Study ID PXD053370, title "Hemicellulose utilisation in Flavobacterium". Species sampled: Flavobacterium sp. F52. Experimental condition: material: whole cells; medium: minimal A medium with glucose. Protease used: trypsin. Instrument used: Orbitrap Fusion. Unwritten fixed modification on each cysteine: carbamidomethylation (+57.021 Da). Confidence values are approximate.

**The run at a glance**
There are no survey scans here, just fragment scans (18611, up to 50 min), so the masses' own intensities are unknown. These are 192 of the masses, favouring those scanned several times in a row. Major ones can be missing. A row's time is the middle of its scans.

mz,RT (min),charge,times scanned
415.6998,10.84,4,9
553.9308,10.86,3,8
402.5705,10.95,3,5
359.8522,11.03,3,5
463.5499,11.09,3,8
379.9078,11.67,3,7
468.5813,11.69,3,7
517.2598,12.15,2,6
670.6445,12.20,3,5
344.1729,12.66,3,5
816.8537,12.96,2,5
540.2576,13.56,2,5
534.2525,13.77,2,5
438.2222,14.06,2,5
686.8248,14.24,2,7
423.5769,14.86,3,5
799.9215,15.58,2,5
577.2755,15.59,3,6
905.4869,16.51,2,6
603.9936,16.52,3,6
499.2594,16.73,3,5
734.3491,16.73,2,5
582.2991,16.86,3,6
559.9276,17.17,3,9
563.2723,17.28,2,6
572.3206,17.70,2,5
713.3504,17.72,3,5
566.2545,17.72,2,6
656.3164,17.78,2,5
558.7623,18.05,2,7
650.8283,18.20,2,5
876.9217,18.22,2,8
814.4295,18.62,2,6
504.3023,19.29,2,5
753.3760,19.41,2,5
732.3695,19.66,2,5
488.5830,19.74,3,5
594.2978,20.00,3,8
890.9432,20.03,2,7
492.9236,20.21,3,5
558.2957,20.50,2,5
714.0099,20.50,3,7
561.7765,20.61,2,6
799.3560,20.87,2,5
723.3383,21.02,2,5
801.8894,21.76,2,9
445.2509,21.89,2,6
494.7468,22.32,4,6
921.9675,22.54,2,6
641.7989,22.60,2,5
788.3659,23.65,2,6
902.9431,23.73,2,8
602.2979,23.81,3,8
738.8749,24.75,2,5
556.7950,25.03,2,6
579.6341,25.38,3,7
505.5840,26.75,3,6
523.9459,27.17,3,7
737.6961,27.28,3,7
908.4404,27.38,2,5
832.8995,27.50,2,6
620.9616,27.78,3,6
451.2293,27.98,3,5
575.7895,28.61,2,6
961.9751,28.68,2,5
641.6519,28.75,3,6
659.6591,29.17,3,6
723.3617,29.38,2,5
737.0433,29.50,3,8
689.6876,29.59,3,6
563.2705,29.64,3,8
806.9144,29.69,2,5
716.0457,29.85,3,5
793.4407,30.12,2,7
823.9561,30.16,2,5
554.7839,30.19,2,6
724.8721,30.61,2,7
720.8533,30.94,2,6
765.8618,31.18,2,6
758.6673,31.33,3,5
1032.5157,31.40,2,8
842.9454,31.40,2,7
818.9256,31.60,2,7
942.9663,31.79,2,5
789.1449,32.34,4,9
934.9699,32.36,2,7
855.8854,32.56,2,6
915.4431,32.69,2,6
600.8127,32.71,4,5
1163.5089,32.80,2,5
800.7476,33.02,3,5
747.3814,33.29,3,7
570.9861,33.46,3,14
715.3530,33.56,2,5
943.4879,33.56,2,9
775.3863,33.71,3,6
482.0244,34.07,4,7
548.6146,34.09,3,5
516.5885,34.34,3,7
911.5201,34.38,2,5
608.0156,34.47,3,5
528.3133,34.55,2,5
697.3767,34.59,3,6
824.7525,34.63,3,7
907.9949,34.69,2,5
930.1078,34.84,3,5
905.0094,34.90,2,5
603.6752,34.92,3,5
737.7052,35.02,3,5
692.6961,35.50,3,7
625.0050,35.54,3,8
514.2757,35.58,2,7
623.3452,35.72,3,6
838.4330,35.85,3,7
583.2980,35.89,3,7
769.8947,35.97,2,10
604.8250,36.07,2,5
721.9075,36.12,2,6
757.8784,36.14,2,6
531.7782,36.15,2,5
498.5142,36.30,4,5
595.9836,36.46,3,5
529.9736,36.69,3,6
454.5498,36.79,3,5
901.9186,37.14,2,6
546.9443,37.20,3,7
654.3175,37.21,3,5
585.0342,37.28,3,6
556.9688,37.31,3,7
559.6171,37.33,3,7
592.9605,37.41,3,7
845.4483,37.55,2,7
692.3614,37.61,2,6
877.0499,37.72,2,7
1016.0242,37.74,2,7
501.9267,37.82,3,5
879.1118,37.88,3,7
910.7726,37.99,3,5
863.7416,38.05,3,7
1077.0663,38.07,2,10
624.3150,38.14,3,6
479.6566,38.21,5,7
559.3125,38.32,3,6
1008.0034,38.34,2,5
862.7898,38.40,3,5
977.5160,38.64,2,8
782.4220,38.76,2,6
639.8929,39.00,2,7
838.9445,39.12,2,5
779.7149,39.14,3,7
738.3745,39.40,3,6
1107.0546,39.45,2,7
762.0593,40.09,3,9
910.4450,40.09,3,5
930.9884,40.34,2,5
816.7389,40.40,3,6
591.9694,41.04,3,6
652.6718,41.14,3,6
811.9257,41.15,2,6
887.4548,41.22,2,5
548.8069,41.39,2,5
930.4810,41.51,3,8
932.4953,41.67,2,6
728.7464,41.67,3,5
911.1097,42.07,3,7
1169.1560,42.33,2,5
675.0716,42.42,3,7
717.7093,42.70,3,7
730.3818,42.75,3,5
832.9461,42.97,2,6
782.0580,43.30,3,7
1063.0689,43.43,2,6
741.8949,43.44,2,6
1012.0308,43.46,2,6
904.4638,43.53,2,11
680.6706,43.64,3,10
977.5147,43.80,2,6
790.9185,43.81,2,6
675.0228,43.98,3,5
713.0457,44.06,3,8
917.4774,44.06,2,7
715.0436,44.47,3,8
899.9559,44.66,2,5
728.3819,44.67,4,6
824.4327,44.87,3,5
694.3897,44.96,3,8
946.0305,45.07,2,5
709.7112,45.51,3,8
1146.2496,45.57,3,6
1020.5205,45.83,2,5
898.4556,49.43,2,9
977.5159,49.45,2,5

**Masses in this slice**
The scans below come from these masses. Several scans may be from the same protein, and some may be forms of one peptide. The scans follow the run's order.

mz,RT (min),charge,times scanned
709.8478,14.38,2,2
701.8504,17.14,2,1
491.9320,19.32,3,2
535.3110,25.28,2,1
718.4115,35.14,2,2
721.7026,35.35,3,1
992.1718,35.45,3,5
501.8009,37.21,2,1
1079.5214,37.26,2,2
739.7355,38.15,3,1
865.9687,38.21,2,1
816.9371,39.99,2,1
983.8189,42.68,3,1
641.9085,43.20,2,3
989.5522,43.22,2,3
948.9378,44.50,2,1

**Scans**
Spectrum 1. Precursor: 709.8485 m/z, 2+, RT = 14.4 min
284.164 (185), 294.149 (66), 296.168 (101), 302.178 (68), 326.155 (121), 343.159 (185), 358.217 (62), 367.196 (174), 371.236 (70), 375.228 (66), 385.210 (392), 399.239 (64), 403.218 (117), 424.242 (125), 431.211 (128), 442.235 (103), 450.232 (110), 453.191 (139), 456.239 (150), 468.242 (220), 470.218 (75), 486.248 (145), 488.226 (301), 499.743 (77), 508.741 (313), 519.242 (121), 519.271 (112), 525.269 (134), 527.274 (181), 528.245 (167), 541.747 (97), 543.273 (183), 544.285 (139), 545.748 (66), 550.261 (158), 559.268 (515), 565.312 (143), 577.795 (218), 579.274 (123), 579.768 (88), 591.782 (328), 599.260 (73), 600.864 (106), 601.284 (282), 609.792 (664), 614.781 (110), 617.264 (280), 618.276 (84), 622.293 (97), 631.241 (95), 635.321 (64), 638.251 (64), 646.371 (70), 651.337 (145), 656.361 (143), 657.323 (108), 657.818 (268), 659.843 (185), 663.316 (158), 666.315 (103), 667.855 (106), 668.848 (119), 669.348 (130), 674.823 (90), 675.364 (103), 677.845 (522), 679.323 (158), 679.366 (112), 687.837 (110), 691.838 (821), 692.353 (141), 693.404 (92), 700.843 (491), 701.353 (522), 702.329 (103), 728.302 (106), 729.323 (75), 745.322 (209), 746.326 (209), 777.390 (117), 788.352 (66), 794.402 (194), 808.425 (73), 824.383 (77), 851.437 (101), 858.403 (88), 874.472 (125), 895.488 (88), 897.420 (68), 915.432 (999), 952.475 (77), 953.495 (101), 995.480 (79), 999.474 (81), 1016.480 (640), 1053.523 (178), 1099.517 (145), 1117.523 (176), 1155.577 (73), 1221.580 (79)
Sequences that fit:
#1 SLTTTGIQEGHM(+15.99)K (prob. 0.99)
Peak identities:
915.432: y8
609.792: y11++
1016.480: y9
677.845: prec-CH4SO++
559.268: y10++
700.843: prec-H2O++
385.210: b4-H2O
508.741: y9++
488.226: y4
601.284: y11-NH3++
617.264: y5
657.818: y12-NH3++
577.795: y11-CH4SO++
745.322: y6
284.164: b3-H2O
543.273: b6-H2O
1053.523: y10-CH4SO
1117.523: y10
550.261: y10-H2O++
486.248: b5-H2O
1099.517: y10-H2O
656.361: b7-H2O
431.211: y3
403.218: b4
657.323: y12-H2O++
728.302: y6-NH3
851.437: y8-CH4SO
858.403: y7
999.474: y9-NH3
499.743: y9-H2O++
952.475: y9-CH4SO
470.218: y4-H2O
599.260: y5-H2O
897.420: y8-H2O
294.149: y2

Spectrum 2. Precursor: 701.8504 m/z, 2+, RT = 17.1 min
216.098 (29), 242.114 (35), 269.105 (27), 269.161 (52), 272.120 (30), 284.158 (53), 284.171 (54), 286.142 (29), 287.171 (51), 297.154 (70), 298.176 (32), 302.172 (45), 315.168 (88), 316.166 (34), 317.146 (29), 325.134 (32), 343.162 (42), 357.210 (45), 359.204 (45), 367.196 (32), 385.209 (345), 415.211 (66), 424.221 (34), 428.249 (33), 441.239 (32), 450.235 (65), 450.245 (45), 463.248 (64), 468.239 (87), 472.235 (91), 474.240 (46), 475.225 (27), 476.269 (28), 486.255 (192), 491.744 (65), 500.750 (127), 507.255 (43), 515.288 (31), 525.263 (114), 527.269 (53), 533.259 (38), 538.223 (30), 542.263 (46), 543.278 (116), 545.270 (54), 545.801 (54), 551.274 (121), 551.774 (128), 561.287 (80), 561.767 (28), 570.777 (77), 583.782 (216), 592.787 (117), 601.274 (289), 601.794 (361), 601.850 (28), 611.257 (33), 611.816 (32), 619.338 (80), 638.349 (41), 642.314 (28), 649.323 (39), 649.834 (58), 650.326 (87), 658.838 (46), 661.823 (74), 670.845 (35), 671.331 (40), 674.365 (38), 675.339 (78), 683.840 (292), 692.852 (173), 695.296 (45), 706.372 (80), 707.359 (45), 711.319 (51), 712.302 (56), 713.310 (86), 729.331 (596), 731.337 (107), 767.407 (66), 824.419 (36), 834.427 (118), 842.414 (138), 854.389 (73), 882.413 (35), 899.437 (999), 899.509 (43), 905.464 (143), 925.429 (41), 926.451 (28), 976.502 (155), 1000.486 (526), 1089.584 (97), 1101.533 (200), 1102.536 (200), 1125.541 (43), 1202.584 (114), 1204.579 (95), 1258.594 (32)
Compared with scan 1, the neutral mass is about 16.00 Da lighter. Moved by the same mass: scan 1's y3 to 415.211, y4 to 472.235, y5 to 601.274, y6 to 729.331, y7 to 842.414.
Sequences that fit:
#1 SLTTTGIQEGHMK (prob. 0.99)
Peak identities:
899.437: y8
729.331: y6
1000.486: y9
601.794: y11++
385.209: b4-H2O
601.274: y5
1102.536: y10 isotope
1101.533: y10
486.255: b5-H2O
692.852: prec-H2O++
842.414: y7
551.774: y10++ isotope
500.750: y9++
551.274: y10++
592.787: y11-H2O++
543.278: b6-H2O
1202.584: y11
472.235: y4
561.287: b6
415.211: y3
491.744: y9-H2O++
649.834: y12-NH3++
712.302: y6-NH3
284.158: b3-H2O
711.319: y6-H2O
542.263: y10-H2O++
302.172: b3
1125.541: b11
649.323: y12-H2O++
674.365: b7
824.419: y7-H2O
882.413: y8-NH3
269.105: HM internal
Probable second peptide in the scan: NTVIAAQSGVAGSTK, 2+, precursor 702.38. Ions: b2 216.098, b3 315.168, b4 428.249, y5 463.248, y7 619.338, y8 706.372, y9 834.427, y10 905.464, y11 976.502, y12 1089.584

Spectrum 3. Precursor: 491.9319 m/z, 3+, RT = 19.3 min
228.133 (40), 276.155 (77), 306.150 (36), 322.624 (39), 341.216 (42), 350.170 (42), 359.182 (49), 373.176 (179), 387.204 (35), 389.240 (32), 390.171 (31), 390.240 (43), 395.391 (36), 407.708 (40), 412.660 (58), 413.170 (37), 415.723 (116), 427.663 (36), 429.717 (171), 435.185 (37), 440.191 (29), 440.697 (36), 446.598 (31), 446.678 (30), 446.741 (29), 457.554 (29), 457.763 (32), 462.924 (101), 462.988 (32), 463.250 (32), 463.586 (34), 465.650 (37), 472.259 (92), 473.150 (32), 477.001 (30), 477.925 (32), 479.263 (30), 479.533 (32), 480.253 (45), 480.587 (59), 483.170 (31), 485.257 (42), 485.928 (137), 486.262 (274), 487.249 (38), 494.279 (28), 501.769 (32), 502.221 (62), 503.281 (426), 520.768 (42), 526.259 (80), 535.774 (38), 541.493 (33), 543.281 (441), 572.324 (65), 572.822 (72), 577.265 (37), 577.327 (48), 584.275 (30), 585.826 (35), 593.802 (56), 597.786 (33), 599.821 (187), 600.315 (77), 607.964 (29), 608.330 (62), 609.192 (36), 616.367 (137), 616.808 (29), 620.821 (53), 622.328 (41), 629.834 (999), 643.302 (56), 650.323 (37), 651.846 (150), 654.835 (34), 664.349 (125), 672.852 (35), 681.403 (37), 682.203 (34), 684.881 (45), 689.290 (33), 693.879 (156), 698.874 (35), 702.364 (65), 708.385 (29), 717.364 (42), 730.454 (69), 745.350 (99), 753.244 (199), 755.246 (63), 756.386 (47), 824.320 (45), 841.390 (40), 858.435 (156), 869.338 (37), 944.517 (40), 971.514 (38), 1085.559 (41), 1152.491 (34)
Sequences that fit:
#1 SKDREELINLEK (prob. 0.99)
Peak identities:
629.834: y10++
543.281: b9++
503.281: y4
486.262: b8++
599.821: b10++
373.176: b6++
429.717: b7++
858.435: b7
693.879: y11++
616.367: y5
485.928: prec-H2O+++
664.349: b11++
462.924: y11+++
745.350: b6
276.155: y2
572.822: y9++ isotope
572.324: y9++
620.821: y10-H2O++
684.881: y11-H2O++
341.216: LIN internal
485.257: y8-H2O++
1085.559: b9
228.133: IN internal
971.514: b8
389.240: y3
494.279: y8++

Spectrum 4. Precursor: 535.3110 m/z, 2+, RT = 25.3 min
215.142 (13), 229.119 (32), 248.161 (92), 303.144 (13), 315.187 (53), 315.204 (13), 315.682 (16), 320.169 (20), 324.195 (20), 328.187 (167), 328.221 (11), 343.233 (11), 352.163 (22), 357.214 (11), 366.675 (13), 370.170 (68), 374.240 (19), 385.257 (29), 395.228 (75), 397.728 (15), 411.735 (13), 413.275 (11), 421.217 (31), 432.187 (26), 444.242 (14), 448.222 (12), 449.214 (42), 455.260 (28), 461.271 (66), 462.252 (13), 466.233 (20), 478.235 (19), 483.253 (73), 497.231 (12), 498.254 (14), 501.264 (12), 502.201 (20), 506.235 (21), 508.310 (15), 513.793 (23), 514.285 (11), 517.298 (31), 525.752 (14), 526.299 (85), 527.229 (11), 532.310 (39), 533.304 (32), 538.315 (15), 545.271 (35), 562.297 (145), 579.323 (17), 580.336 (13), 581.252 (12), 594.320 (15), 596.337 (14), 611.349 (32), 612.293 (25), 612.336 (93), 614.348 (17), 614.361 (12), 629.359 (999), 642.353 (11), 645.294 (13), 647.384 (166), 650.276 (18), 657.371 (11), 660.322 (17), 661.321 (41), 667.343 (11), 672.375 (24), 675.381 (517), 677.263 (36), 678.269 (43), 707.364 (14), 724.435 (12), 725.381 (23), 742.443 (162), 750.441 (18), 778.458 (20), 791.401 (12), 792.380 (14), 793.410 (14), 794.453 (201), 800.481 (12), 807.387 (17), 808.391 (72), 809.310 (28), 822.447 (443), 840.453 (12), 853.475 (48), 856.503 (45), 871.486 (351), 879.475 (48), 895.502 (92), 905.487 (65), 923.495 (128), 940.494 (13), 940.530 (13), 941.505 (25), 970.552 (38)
Sequences that fit:
#1 VVEIPASNLK (prob. 0.90)
Peak identities:
629.359: y6
871.486: y8
328.187: b3
742.443: y7
612.336: y6-NH3
483.253: PASNL internal
370.170: PASN internal
461.271: y4
315.187: y6++
853.475: y8-H2O
532.310: y5
970.552: y9
611.349: y6-H2O
374.240: y3
538.315: b5
793.410: b8-NH3
444.242: y4-NH3
724.435: y7-H2O
357.214: y3-NH3

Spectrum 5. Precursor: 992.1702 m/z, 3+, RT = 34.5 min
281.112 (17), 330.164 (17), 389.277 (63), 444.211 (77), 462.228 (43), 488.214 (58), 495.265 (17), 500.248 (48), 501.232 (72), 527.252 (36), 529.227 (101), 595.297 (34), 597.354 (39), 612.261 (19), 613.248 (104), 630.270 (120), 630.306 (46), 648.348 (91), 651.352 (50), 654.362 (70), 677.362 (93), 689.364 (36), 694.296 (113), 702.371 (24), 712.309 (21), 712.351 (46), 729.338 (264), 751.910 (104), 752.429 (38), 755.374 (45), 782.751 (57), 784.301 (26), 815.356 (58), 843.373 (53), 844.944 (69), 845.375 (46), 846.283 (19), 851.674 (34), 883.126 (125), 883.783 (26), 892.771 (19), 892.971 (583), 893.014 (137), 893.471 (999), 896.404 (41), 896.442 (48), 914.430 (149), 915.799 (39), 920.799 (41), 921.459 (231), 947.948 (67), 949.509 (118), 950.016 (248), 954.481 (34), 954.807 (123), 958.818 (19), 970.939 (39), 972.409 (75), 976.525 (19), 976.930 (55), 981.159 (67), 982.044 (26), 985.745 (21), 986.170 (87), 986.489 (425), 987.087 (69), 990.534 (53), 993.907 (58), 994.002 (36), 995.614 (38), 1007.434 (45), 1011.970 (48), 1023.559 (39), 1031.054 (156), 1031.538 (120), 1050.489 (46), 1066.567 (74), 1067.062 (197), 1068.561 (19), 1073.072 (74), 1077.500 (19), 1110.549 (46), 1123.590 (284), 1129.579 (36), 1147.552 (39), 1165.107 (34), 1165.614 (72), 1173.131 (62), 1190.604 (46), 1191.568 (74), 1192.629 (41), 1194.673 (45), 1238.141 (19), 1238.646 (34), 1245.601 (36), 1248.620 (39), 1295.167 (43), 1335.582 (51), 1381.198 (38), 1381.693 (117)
Sequences that fit: unidentified

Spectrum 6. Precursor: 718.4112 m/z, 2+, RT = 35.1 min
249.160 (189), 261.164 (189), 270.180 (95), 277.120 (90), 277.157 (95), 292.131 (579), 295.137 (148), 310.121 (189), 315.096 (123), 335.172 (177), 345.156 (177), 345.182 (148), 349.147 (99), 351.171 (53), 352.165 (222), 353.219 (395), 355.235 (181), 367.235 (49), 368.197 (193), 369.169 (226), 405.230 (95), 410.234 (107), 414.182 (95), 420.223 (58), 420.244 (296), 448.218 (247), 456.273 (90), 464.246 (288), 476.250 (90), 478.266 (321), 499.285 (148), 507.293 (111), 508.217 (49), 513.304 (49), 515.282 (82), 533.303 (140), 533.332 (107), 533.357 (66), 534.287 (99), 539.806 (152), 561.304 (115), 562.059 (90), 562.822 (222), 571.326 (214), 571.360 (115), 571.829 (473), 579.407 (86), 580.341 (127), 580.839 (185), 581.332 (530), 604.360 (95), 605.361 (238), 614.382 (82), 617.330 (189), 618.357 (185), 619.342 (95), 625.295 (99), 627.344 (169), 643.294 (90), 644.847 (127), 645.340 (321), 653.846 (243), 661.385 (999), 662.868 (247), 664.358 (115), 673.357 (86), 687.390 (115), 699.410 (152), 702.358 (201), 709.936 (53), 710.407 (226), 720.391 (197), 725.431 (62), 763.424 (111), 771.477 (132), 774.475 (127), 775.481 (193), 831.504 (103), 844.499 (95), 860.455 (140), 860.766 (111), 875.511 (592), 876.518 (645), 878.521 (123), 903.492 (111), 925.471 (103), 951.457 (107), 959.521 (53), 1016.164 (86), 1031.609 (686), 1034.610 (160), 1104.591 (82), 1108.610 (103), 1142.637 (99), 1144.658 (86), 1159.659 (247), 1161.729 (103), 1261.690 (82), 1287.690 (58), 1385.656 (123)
Sequences that fit:
#1 IYQGVTLGALSVSK (prob. 0.99)
Peak identities:
661.385: y7
1031.609: y11
876.518: y9 isotope
875.511: y9
571.829: y12-NH3++
420.244: y4
448.218: YQGV internal
1159.659: y12
571.326: y12-H2O++
249.160: a2
355.235: LGAL internal
580.341: y12++
774.475: y8
561.304: b5
903.492: b9
533.332: y5
1142.637: y12-NH3
277.157: b2
604.360: y6

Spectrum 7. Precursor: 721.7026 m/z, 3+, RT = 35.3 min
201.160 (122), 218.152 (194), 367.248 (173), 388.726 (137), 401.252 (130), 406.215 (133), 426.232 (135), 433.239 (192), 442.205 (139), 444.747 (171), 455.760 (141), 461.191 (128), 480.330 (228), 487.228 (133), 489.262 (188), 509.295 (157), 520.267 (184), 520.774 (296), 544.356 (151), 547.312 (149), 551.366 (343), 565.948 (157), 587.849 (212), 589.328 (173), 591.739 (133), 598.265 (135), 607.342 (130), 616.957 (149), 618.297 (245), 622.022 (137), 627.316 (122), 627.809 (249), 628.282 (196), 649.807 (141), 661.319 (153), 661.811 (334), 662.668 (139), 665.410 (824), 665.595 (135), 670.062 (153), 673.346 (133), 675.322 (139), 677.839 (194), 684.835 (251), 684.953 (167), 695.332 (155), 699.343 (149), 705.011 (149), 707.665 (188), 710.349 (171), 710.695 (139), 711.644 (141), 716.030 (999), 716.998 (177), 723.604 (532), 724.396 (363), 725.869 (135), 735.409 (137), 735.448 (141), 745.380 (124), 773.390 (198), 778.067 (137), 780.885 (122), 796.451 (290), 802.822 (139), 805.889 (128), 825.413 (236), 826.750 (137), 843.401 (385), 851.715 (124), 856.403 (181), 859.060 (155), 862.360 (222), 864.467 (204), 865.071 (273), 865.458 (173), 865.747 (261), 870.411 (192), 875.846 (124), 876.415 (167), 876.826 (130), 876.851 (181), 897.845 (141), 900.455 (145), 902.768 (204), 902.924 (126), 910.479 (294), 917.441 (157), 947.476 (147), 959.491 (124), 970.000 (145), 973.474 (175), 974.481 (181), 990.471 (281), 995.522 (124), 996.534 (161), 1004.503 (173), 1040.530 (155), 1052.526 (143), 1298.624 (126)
Sequences that fit:
#1 RPLIANMNEEEMKEFIAK (prob. 0.99)
Peak identities:
716.030: prec-NH3+++
665.410: b6
843.401: b14++
551.366: b5
910.479: b8
796.451: b7
618.297: y10-H2O++
480.330: b4
218.152: y2
489.262: y8-H2O++
520.267: b9++
973.474: b16++
367.248: b3
589.328: y5-H2O
735.448: y6
675.322: y11-H2O++
607.342: y5
995.522: y8
627.316: y10++

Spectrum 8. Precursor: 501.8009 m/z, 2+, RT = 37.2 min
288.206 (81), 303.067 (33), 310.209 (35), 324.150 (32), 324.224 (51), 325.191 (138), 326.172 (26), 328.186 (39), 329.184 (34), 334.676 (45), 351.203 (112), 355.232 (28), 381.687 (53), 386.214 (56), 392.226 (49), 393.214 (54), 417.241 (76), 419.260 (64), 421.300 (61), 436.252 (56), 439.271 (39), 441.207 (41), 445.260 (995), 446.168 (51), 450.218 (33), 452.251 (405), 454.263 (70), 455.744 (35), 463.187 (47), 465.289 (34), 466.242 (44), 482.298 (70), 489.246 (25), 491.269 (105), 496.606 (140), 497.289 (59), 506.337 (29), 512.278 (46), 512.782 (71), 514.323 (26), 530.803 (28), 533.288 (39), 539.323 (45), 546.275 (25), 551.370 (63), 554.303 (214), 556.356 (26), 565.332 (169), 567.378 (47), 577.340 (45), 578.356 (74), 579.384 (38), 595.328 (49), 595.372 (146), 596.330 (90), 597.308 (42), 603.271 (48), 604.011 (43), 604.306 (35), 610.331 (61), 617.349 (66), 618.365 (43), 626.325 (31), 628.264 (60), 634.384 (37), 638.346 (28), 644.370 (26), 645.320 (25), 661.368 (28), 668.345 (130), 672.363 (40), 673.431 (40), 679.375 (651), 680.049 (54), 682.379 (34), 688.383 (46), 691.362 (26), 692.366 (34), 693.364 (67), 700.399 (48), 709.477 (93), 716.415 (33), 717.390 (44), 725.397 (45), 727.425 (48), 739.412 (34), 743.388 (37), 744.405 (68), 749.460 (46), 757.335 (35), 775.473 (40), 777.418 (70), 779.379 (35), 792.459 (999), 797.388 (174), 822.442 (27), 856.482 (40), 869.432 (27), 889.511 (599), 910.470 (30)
Sequences that fit:
#1 LPLNITGFK (prob. 0.99)
Peak identities:
792.459: y7
445.260: y8++
679.375: y6
889.511: y8
452.251: y4
565.332: y5
351.203: y3
436.252: y8-H2O++
324.224: b3
856.482: b8
634.384: b6-H2O
661.368: y6-H2O

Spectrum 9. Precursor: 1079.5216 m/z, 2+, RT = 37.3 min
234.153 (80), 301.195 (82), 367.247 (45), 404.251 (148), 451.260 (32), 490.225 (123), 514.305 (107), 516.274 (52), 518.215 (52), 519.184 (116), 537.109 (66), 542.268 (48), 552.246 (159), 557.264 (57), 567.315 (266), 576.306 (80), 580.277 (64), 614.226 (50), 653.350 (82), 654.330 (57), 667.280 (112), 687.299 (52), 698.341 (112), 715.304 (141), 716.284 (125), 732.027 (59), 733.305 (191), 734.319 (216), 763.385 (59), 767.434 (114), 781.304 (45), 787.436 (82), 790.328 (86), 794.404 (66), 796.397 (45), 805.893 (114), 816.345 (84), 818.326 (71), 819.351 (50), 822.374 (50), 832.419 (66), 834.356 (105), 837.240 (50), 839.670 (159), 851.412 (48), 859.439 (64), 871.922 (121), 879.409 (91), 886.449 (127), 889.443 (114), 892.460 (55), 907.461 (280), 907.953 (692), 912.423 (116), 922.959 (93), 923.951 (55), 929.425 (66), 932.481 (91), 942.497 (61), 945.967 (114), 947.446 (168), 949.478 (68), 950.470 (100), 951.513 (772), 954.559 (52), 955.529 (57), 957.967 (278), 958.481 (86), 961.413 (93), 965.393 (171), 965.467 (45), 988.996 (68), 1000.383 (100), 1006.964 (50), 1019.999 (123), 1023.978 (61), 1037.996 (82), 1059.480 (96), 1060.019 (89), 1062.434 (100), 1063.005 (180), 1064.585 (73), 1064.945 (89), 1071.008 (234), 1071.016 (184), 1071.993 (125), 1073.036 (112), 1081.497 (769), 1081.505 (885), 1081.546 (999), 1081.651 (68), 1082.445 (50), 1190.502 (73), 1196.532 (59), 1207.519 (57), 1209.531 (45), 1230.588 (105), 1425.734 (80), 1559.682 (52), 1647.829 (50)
Sequences that fit:
#1 ENTPQYTIMEPSTVYGISK (prob. 0.99)
Peak identities:
951.513: y9
907.461: y16++
957.967: y17++
567.315: y5
1071.008: prec-NH3++
733.305: b6
947.446: b8
552.246: b5-H2O
404.251: y4
715.304: b6-H2O
716.284: b6-NH3
767.434: y7
834.356: b7
816.345: b7-H2O
1425.734: y13
1190.502: b10-NH3
949.478: y17-NH3++
929.425: b8-H2O
654.330: y12-NH3++
1207.519: b10

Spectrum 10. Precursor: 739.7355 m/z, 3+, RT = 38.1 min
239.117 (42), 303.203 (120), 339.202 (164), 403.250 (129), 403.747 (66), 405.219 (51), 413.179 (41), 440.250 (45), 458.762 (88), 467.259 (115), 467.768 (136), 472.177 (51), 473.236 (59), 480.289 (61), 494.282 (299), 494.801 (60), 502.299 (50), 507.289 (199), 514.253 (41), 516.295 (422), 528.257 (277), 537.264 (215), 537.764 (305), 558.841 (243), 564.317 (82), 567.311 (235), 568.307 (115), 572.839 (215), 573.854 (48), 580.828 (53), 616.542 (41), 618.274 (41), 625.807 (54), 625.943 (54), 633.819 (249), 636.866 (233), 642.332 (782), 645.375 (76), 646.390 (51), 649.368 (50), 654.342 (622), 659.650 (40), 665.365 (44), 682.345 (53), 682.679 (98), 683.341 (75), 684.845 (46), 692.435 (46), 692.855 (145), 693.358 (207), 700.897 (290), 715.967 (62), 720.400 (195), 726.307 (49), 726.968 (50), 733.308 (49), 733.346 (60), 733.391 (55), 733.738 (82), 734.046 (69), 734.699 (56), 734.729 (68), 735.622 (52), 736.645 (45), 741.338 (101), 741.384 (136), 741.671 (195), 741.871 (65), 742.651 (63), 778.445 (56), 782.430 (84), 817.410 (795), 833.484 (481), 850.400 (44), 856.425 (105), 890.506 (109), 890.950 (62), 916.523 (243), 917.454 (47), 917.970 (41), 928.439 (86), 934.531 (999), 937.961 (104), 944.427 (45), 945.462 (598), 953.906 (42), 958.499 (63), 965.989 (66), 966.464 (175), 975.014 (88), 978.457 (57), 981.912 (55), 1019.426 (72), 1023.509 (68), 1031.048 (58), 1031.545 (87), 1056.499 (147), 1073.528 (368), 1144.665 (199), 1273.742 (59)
Sequences that fit:
#1 GVLLEHAITPIQQYSYTVGK (prob. 0.99)
Peak identities:
934.531: b9
817.410: y7
642.332: y11++
654.342: y6
945.462: y8
833.484: b8
516.295: b10++
1073.528: y9
700.897: b13++
528.257: y9-H2O++
633.819: y11-NH3++
916.523: b9-H2O
567.311: y5
636.866: b12++
537.264: y9++
572.839: b11++
693.358: y12++ isotope
507.289: b10-H2O++
1144.665: b11
720.400: b7
339.202: PIQ internal
1056.499: y9-NH3
692.855: y12++
467.768: b9++
303.203: y3
467.259: PIQQ internal
458.762: b9-H2O++
1031.545: y18++ isotope
928.439: y8-NH3
782.430: b14++
733.738: prec-H2O+++
965.989: y17-NH3++
473.236: y8++
1031.048: y18++
649.368: b6
440.250: TPIQ internal
917.970: y16++

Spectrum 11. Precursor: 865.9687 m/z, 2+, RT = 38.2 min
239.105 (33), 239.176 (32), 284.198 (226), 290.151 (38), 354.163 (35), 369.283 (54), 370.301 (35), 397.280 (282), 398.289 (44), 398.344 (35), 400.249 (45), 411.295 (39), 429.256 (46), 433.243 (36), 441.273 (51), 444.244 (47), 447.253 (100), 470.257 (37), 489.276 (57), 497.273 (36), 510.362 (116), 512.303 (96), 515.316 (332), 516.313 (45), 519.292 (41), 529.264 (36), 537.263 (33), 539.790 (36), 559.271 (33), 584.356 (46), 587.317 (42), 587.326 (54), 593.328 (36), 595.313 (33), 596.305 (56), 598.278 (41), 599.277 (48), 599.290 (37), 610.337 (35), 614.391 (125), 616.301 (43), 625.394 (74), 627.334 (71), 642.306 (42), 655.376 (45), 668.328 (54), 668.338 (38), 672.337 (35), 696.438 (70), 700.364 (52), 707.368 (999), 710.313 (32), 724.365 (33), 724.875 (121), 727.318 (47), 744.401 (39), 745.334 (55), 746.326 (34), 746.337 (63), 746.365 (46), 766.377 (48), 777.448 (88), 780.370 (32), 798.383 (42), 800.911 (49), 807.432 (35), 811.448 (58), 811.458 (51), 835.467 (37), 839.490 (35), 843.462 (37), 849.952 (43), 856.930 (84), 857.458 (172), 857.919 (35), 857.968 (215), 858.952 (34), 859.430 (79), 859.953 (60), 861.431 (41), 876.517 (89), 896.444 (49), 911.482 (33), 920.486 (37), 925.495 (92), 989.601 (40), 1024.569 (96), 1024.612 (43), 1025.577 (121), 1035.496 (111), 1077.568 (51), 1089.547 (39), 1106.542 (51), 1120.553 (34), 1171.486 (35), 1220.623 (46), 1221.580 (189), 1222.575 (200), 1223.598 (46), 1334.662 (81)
Sequences that fit:
#1 LAVLIDADNVPYSNVK (prob. 0.99)
Peak identities:
707.368: y6
397.280: b4
284.198: b3
1222.575: y11 isotope
1221.580: y11
857.458: prec-NH3++
1025.577: b10 isotope
510.362: b5
1035.496: y9
447.253: y4
1024.569: b10
925.495: b9
1334.662: y12
625.394: b6
696.438: b7
369.283: a4
811.458: b8
1106.542: y10
441.273: VLID internal
800.911: y15-NH3++
920.486: y8
724.365: y13++

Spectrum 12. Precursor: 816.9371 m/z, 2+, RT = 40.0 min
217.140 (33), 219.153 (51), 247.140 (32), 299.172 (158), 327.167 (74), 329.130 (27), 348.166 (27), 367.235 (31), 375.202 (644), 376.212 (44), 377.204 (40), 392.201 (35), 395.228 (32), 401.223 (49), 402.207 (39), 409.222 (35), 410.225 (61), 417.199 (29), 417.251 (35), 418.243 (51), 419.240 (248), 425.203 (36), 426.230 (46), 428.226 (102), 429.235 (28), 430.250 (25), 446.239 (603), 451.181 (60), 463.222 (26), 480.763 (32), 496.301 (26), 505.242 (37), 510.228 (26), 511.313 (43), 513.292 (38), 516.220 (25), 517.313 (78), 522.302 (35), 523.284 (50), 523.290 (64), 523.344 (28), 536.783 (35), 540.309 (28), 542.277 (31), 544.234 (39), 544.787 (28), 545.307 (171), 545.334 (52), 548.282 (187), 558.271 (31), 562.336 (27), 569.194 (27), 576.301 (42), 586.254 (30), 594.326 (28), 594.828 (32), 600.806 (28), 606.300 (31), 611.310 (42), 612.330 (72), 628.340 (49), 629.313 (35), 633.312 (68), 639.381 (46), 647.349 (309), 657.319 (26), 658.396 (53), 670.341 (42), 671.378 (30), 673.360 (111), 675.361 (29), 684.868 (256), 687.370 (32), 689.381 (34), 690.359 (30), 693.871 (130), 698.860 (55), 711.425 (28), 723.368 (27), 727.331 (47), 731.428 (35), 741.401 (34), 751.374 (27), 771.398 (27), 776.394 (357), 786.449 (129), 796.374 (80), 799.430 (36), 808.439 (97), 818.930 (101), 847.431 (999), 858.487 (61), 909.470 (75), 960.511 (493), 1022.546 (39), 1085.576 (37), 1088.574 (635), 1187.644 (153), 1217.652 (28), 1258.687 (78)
Sequences that fit:
#1 FVQAVQIAEVEPFR (prob. 0.99)
Peak identities:
847.431: y7
375.202: b3
1088.574: y9
446.239: b4
960.511: y8
776.394: y6
647.349: y5
684.868: y12-H2O++
419.240: y3
548.282: y4
545.307: b5
299.172: VQA internal
1187.644: y10
693.871: y12++
786.449: b7
673.360: b6
428.226: b4-H2O
517.313: a5
1258.687: y11
219.153: a2
418.243: a4
402.207: y3-NH3
480.763: y8++
594.828: y10++ isotope
544.787: y9++
594.326: y10++

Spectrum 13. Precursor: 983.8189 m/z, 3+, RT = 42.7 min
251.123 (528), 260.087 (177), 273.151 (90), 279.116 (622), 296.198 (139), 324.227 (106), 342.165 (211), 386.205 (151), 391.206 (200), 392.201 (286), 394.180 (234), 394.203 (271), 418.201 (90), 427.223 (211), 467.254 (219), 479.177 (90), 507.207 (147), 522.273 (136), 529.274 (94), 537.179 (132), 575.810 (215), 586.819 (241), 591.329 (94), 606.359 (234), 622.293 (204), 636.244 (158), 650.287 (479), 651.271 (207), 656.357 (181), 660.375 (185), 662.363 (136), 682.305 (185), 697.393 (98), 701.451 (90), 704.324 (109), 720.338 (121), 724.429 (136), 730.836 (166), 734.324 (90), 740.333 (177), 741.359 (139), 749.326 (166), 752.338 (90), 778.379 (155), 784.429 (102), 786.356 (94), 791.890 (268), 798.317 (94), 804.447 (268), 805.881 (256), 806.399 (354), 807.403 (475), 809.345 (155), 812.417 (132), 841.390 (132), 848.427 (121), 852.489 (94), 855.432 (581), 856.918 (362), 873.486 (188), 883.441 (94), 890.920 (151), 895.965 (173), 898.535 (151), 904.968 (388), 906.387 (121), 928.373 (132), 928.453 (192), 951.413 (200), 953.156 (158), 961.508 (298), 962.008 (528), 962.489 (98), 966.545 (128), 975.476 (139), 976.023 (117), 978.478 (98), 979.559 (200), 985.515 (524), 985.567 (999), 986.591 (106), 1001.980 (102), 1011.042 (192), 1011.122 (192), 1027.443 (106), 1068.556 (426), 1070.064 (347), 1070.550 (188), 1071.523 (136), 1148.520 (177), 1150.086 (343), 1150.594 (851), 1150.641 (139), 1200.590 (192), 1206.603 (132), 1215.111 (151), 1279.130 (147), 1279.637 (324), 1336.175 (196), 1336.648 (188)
Sequences that fit: no confident match

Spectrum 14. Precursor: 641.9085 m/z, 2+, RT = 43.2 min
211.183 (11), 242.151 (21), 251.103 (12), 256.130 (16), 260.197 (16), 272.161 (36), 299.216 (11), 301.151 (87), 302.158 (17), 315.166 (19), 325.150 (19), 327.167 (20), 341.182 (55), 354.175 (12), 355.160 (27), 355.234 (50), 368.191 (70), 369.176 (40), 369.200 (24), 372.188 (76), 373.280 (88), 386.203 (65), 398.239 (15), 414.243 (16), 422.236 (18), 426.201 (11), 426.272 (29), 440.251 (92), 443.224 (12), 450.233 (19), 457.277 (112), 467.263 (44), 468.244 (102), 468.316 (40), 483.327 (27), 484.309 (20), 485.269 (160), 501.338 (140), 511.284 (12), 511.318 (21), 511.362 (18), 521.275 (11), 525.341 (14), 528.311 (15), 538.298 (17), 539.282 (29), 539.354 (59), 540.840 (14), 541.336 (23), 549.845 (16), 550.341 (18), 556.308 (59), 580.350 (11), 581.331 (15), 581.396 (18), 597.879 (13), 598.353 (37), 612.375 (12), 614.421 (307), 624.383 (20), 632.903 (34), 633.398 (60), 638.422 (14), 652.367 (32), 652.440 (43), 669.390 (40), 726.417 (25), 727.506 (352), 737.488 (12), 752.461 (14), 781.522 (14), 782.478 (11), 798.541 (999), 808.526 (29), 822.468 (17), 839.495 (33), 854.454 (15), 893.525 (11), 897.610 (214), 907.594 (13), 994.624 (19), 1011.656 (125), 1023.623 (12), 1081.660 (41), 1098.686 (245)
Sequences that fit:
#1 ALSNVAILQLLK (prob. 0.99)
Peak identities:
798.541: y7
727.506: y6
614.421: y5
1098.686: y10
897.610: y8
485.269: b5
501.338: y4
1011.656: y9
457.277: a5
468.244: b5-NH3
373.280: y3
301.151: SNV internal
372.188: SNVA internal
368.191: b4-H2O
386.203: b4
633.398: prec-NH3++
556.308: b6
355.234: ILQ internal
467.263: b5-H2O
1081.660: y10-NH3
468.316: ILQL internal
669.390: b7
369.176: b4-NH3
272.161: b3
632.903: prec-H2O++
652.367: b7-NH3
426.272: AILQ internal
539.282: b6-NH3
483.327: y4-H2O
541.336: y10-NH3++
242.151: LQ internal
484.309: y4-NH3
315.166: LSN internal
994.624: y9-NH3
538.298: b6-H2O
260.197: y2
549.845: y10++
398.239: NVAI internal
528.311: a6
540.840: y10-H2O++
781.522: y7-NH3
597.879: y11-NH3++
1023.623: b10
782.478: b8

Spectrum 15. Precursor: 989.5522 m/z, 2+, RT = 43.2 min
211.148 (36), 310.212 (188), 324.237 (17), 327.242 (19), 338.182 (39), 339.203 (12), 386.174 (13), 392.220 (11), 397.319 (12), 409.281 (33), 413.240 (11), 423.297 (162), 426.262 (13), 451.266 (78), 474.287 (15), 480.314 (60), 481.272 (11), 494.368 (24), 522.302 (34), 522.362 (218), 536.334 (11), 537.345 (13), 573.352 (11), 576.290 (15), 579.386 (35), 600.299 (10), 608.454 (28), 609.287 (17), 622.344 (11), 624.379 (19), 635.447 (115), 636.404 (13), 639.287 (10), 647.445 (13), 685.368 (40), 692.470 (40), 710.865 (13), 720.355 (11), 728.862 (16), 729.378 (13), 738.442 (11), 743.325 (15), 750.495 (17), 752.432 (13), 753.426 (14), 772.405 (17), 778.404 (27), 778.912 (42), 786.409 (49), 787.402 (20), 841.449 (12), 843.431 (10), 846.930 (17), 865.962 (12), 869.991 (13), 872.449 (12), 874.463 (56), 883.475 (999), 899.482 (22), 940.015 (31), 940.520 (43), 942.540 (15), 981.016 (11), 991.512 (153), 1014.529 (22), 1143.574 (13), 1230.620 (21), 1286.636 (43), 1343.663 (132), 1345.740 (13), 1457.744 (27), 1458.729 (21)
Sequences that fit:
#1 VIPIVLGGSQDLTYALYR (prob. 0.99)
Peak identities:
883.475: y16++
522.362: b5
310.212: b3
423.297: b4
1343.663: y12
635.447: b6
451.266: y3
480.314: PIVLG internal
874.463: y16-H2O++
786.409: y6
1286.636: y11
940.520: y17++ isotope
778.912: y14++ isotope
692.470: b7
685.368: y5
338.182: y2
522.302: y4
940.015: y17++
778.404: y14++
494.368: a5
899.482: y7
1014.529: y8
728.862: y13++
720.355: y13-NH3++

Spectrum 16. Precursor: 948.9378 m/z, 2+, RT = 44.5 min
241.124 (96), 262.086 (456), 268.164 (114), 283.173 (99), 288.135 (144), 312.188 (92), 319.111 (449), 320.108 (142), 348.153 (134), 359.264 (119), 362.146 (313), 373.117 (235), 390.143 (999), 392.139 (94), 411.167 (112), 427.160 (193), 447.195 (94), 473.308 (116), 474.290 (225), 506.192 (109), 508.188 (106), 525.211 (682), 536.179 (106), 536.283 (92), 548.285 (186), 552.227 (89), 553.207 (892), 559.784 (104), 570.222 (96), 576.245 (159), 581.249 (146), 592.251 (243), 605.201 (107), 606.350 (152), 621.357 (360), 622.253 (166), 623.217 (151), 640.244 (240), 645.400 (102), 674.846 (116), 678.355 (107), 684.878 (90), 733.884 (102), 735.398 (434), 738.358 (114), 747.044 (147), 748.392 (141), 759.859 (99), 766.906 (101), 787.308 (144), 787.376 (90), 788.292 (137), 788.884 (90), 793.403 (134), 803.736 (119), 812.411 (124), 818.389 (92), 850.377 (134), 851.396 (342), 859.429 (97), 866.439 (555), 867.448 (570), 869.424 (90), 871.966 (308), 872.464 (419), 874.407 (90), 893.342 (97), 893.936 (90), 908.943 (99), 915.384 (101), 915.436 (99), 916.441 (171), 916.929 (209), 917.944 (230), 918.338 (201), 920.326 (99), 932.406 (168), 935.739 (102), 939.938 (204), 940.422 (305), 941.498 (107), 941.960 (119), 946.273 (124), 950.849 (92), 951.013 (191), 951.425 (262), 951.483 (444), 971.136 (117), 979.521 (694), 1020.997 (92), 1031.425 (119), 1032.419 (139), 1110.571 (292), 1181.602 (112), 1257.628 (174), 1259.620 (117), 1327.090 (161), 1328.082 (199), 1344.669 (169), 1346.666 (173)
Sequences that fit:
#1 NM(+15.99)GAYSFMLMNFDLVK (prob. 0.99)
Peak identities:
390.143: b4
553.207: b5
979.521: y8
525.211: a5
867.448: y7 isotope
866.439: y7
262.086: b2
319.111: b3
735.398: y6
621.357: y5
362.146: a4
940.422: prec-NH3++
1110.571: y9
640.244: b6
373.117: b4-NH3
474.290: y4
916.929: prec-CH4SO++
939.938: prec-H2O++
918.338: b8
1257.628: y10
1344.669: y11
623.217: b6-NH3
787.308: b7
359.264: y3
1031.425: b9
536.179: b5-NH3
818.389: y14++

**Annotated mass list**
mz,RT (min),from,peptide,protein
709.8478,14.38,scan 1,SLTTTGIQEGHM(+15.99)K,mvaA
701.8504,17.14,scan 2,SLTTTGIQEGHMK,mvaA
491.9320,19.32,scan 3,SKDREELINLEK,-
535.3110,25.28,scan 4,VVEIPASNLK,rpsH
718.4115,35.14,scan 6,IYQGVTLGALSVSK,Serine O-acetyltransferase (A0ABY0LHW7)
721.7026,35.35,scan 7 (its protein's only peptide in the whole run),RPLIANMNEEEMKEFIAK,aroK (rests on one peptide)
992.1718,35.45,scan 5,unassigned,-
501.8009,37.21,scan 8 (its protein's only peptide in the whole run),LPLNITGFK,Uncharacterized protein (A0A444VWA4) (rests on one peptide)
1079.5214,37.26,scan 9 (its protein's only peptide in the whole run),ENTPQYTIMEPSTVYGISK,Nucleoside-diphosphate-sugar epimerase (A0ABY0L977) (rests on one peptide)
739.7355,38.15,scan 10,GVLLEHAITPIQQYSYTVGK,NYN domain protein (A0AAC9CYJ6)
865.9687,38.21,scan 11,LAVLIDADNVPYSNVK,NYN domain protein (A0AAC9CYJ6)
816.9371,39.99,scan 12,FVQAVQIAEVEPFR,mvaA
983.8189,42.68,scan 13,unassigned,-
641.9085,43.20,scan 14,ALSNVAILQLLK,-
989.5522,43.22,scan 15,VIPIVLGGSQDLTYALYR,Formimidoylglutamase (A0AAC9CZY2)
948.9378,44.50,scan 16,NM(+15.99)GAYSFMLMNFDLVK,-

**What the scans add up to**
- Scans 1, 2 and 12: 2 peptides of 3-hydroxy-3-methylglutaryl coenzyme A reductase (mvaA, A0AAC9D0S1, Flavobacterium anhuiense). These scans cover residues 260-273 and 382-394 of its 437 residues.
- Scans 10 and 11: 2 peptides of NYN domain protein (BB050_00228, A0AAC9CYJ6, Flavobacterium anhuiense). These scans cover residues 11-26 and 57-76 of its 260 residues.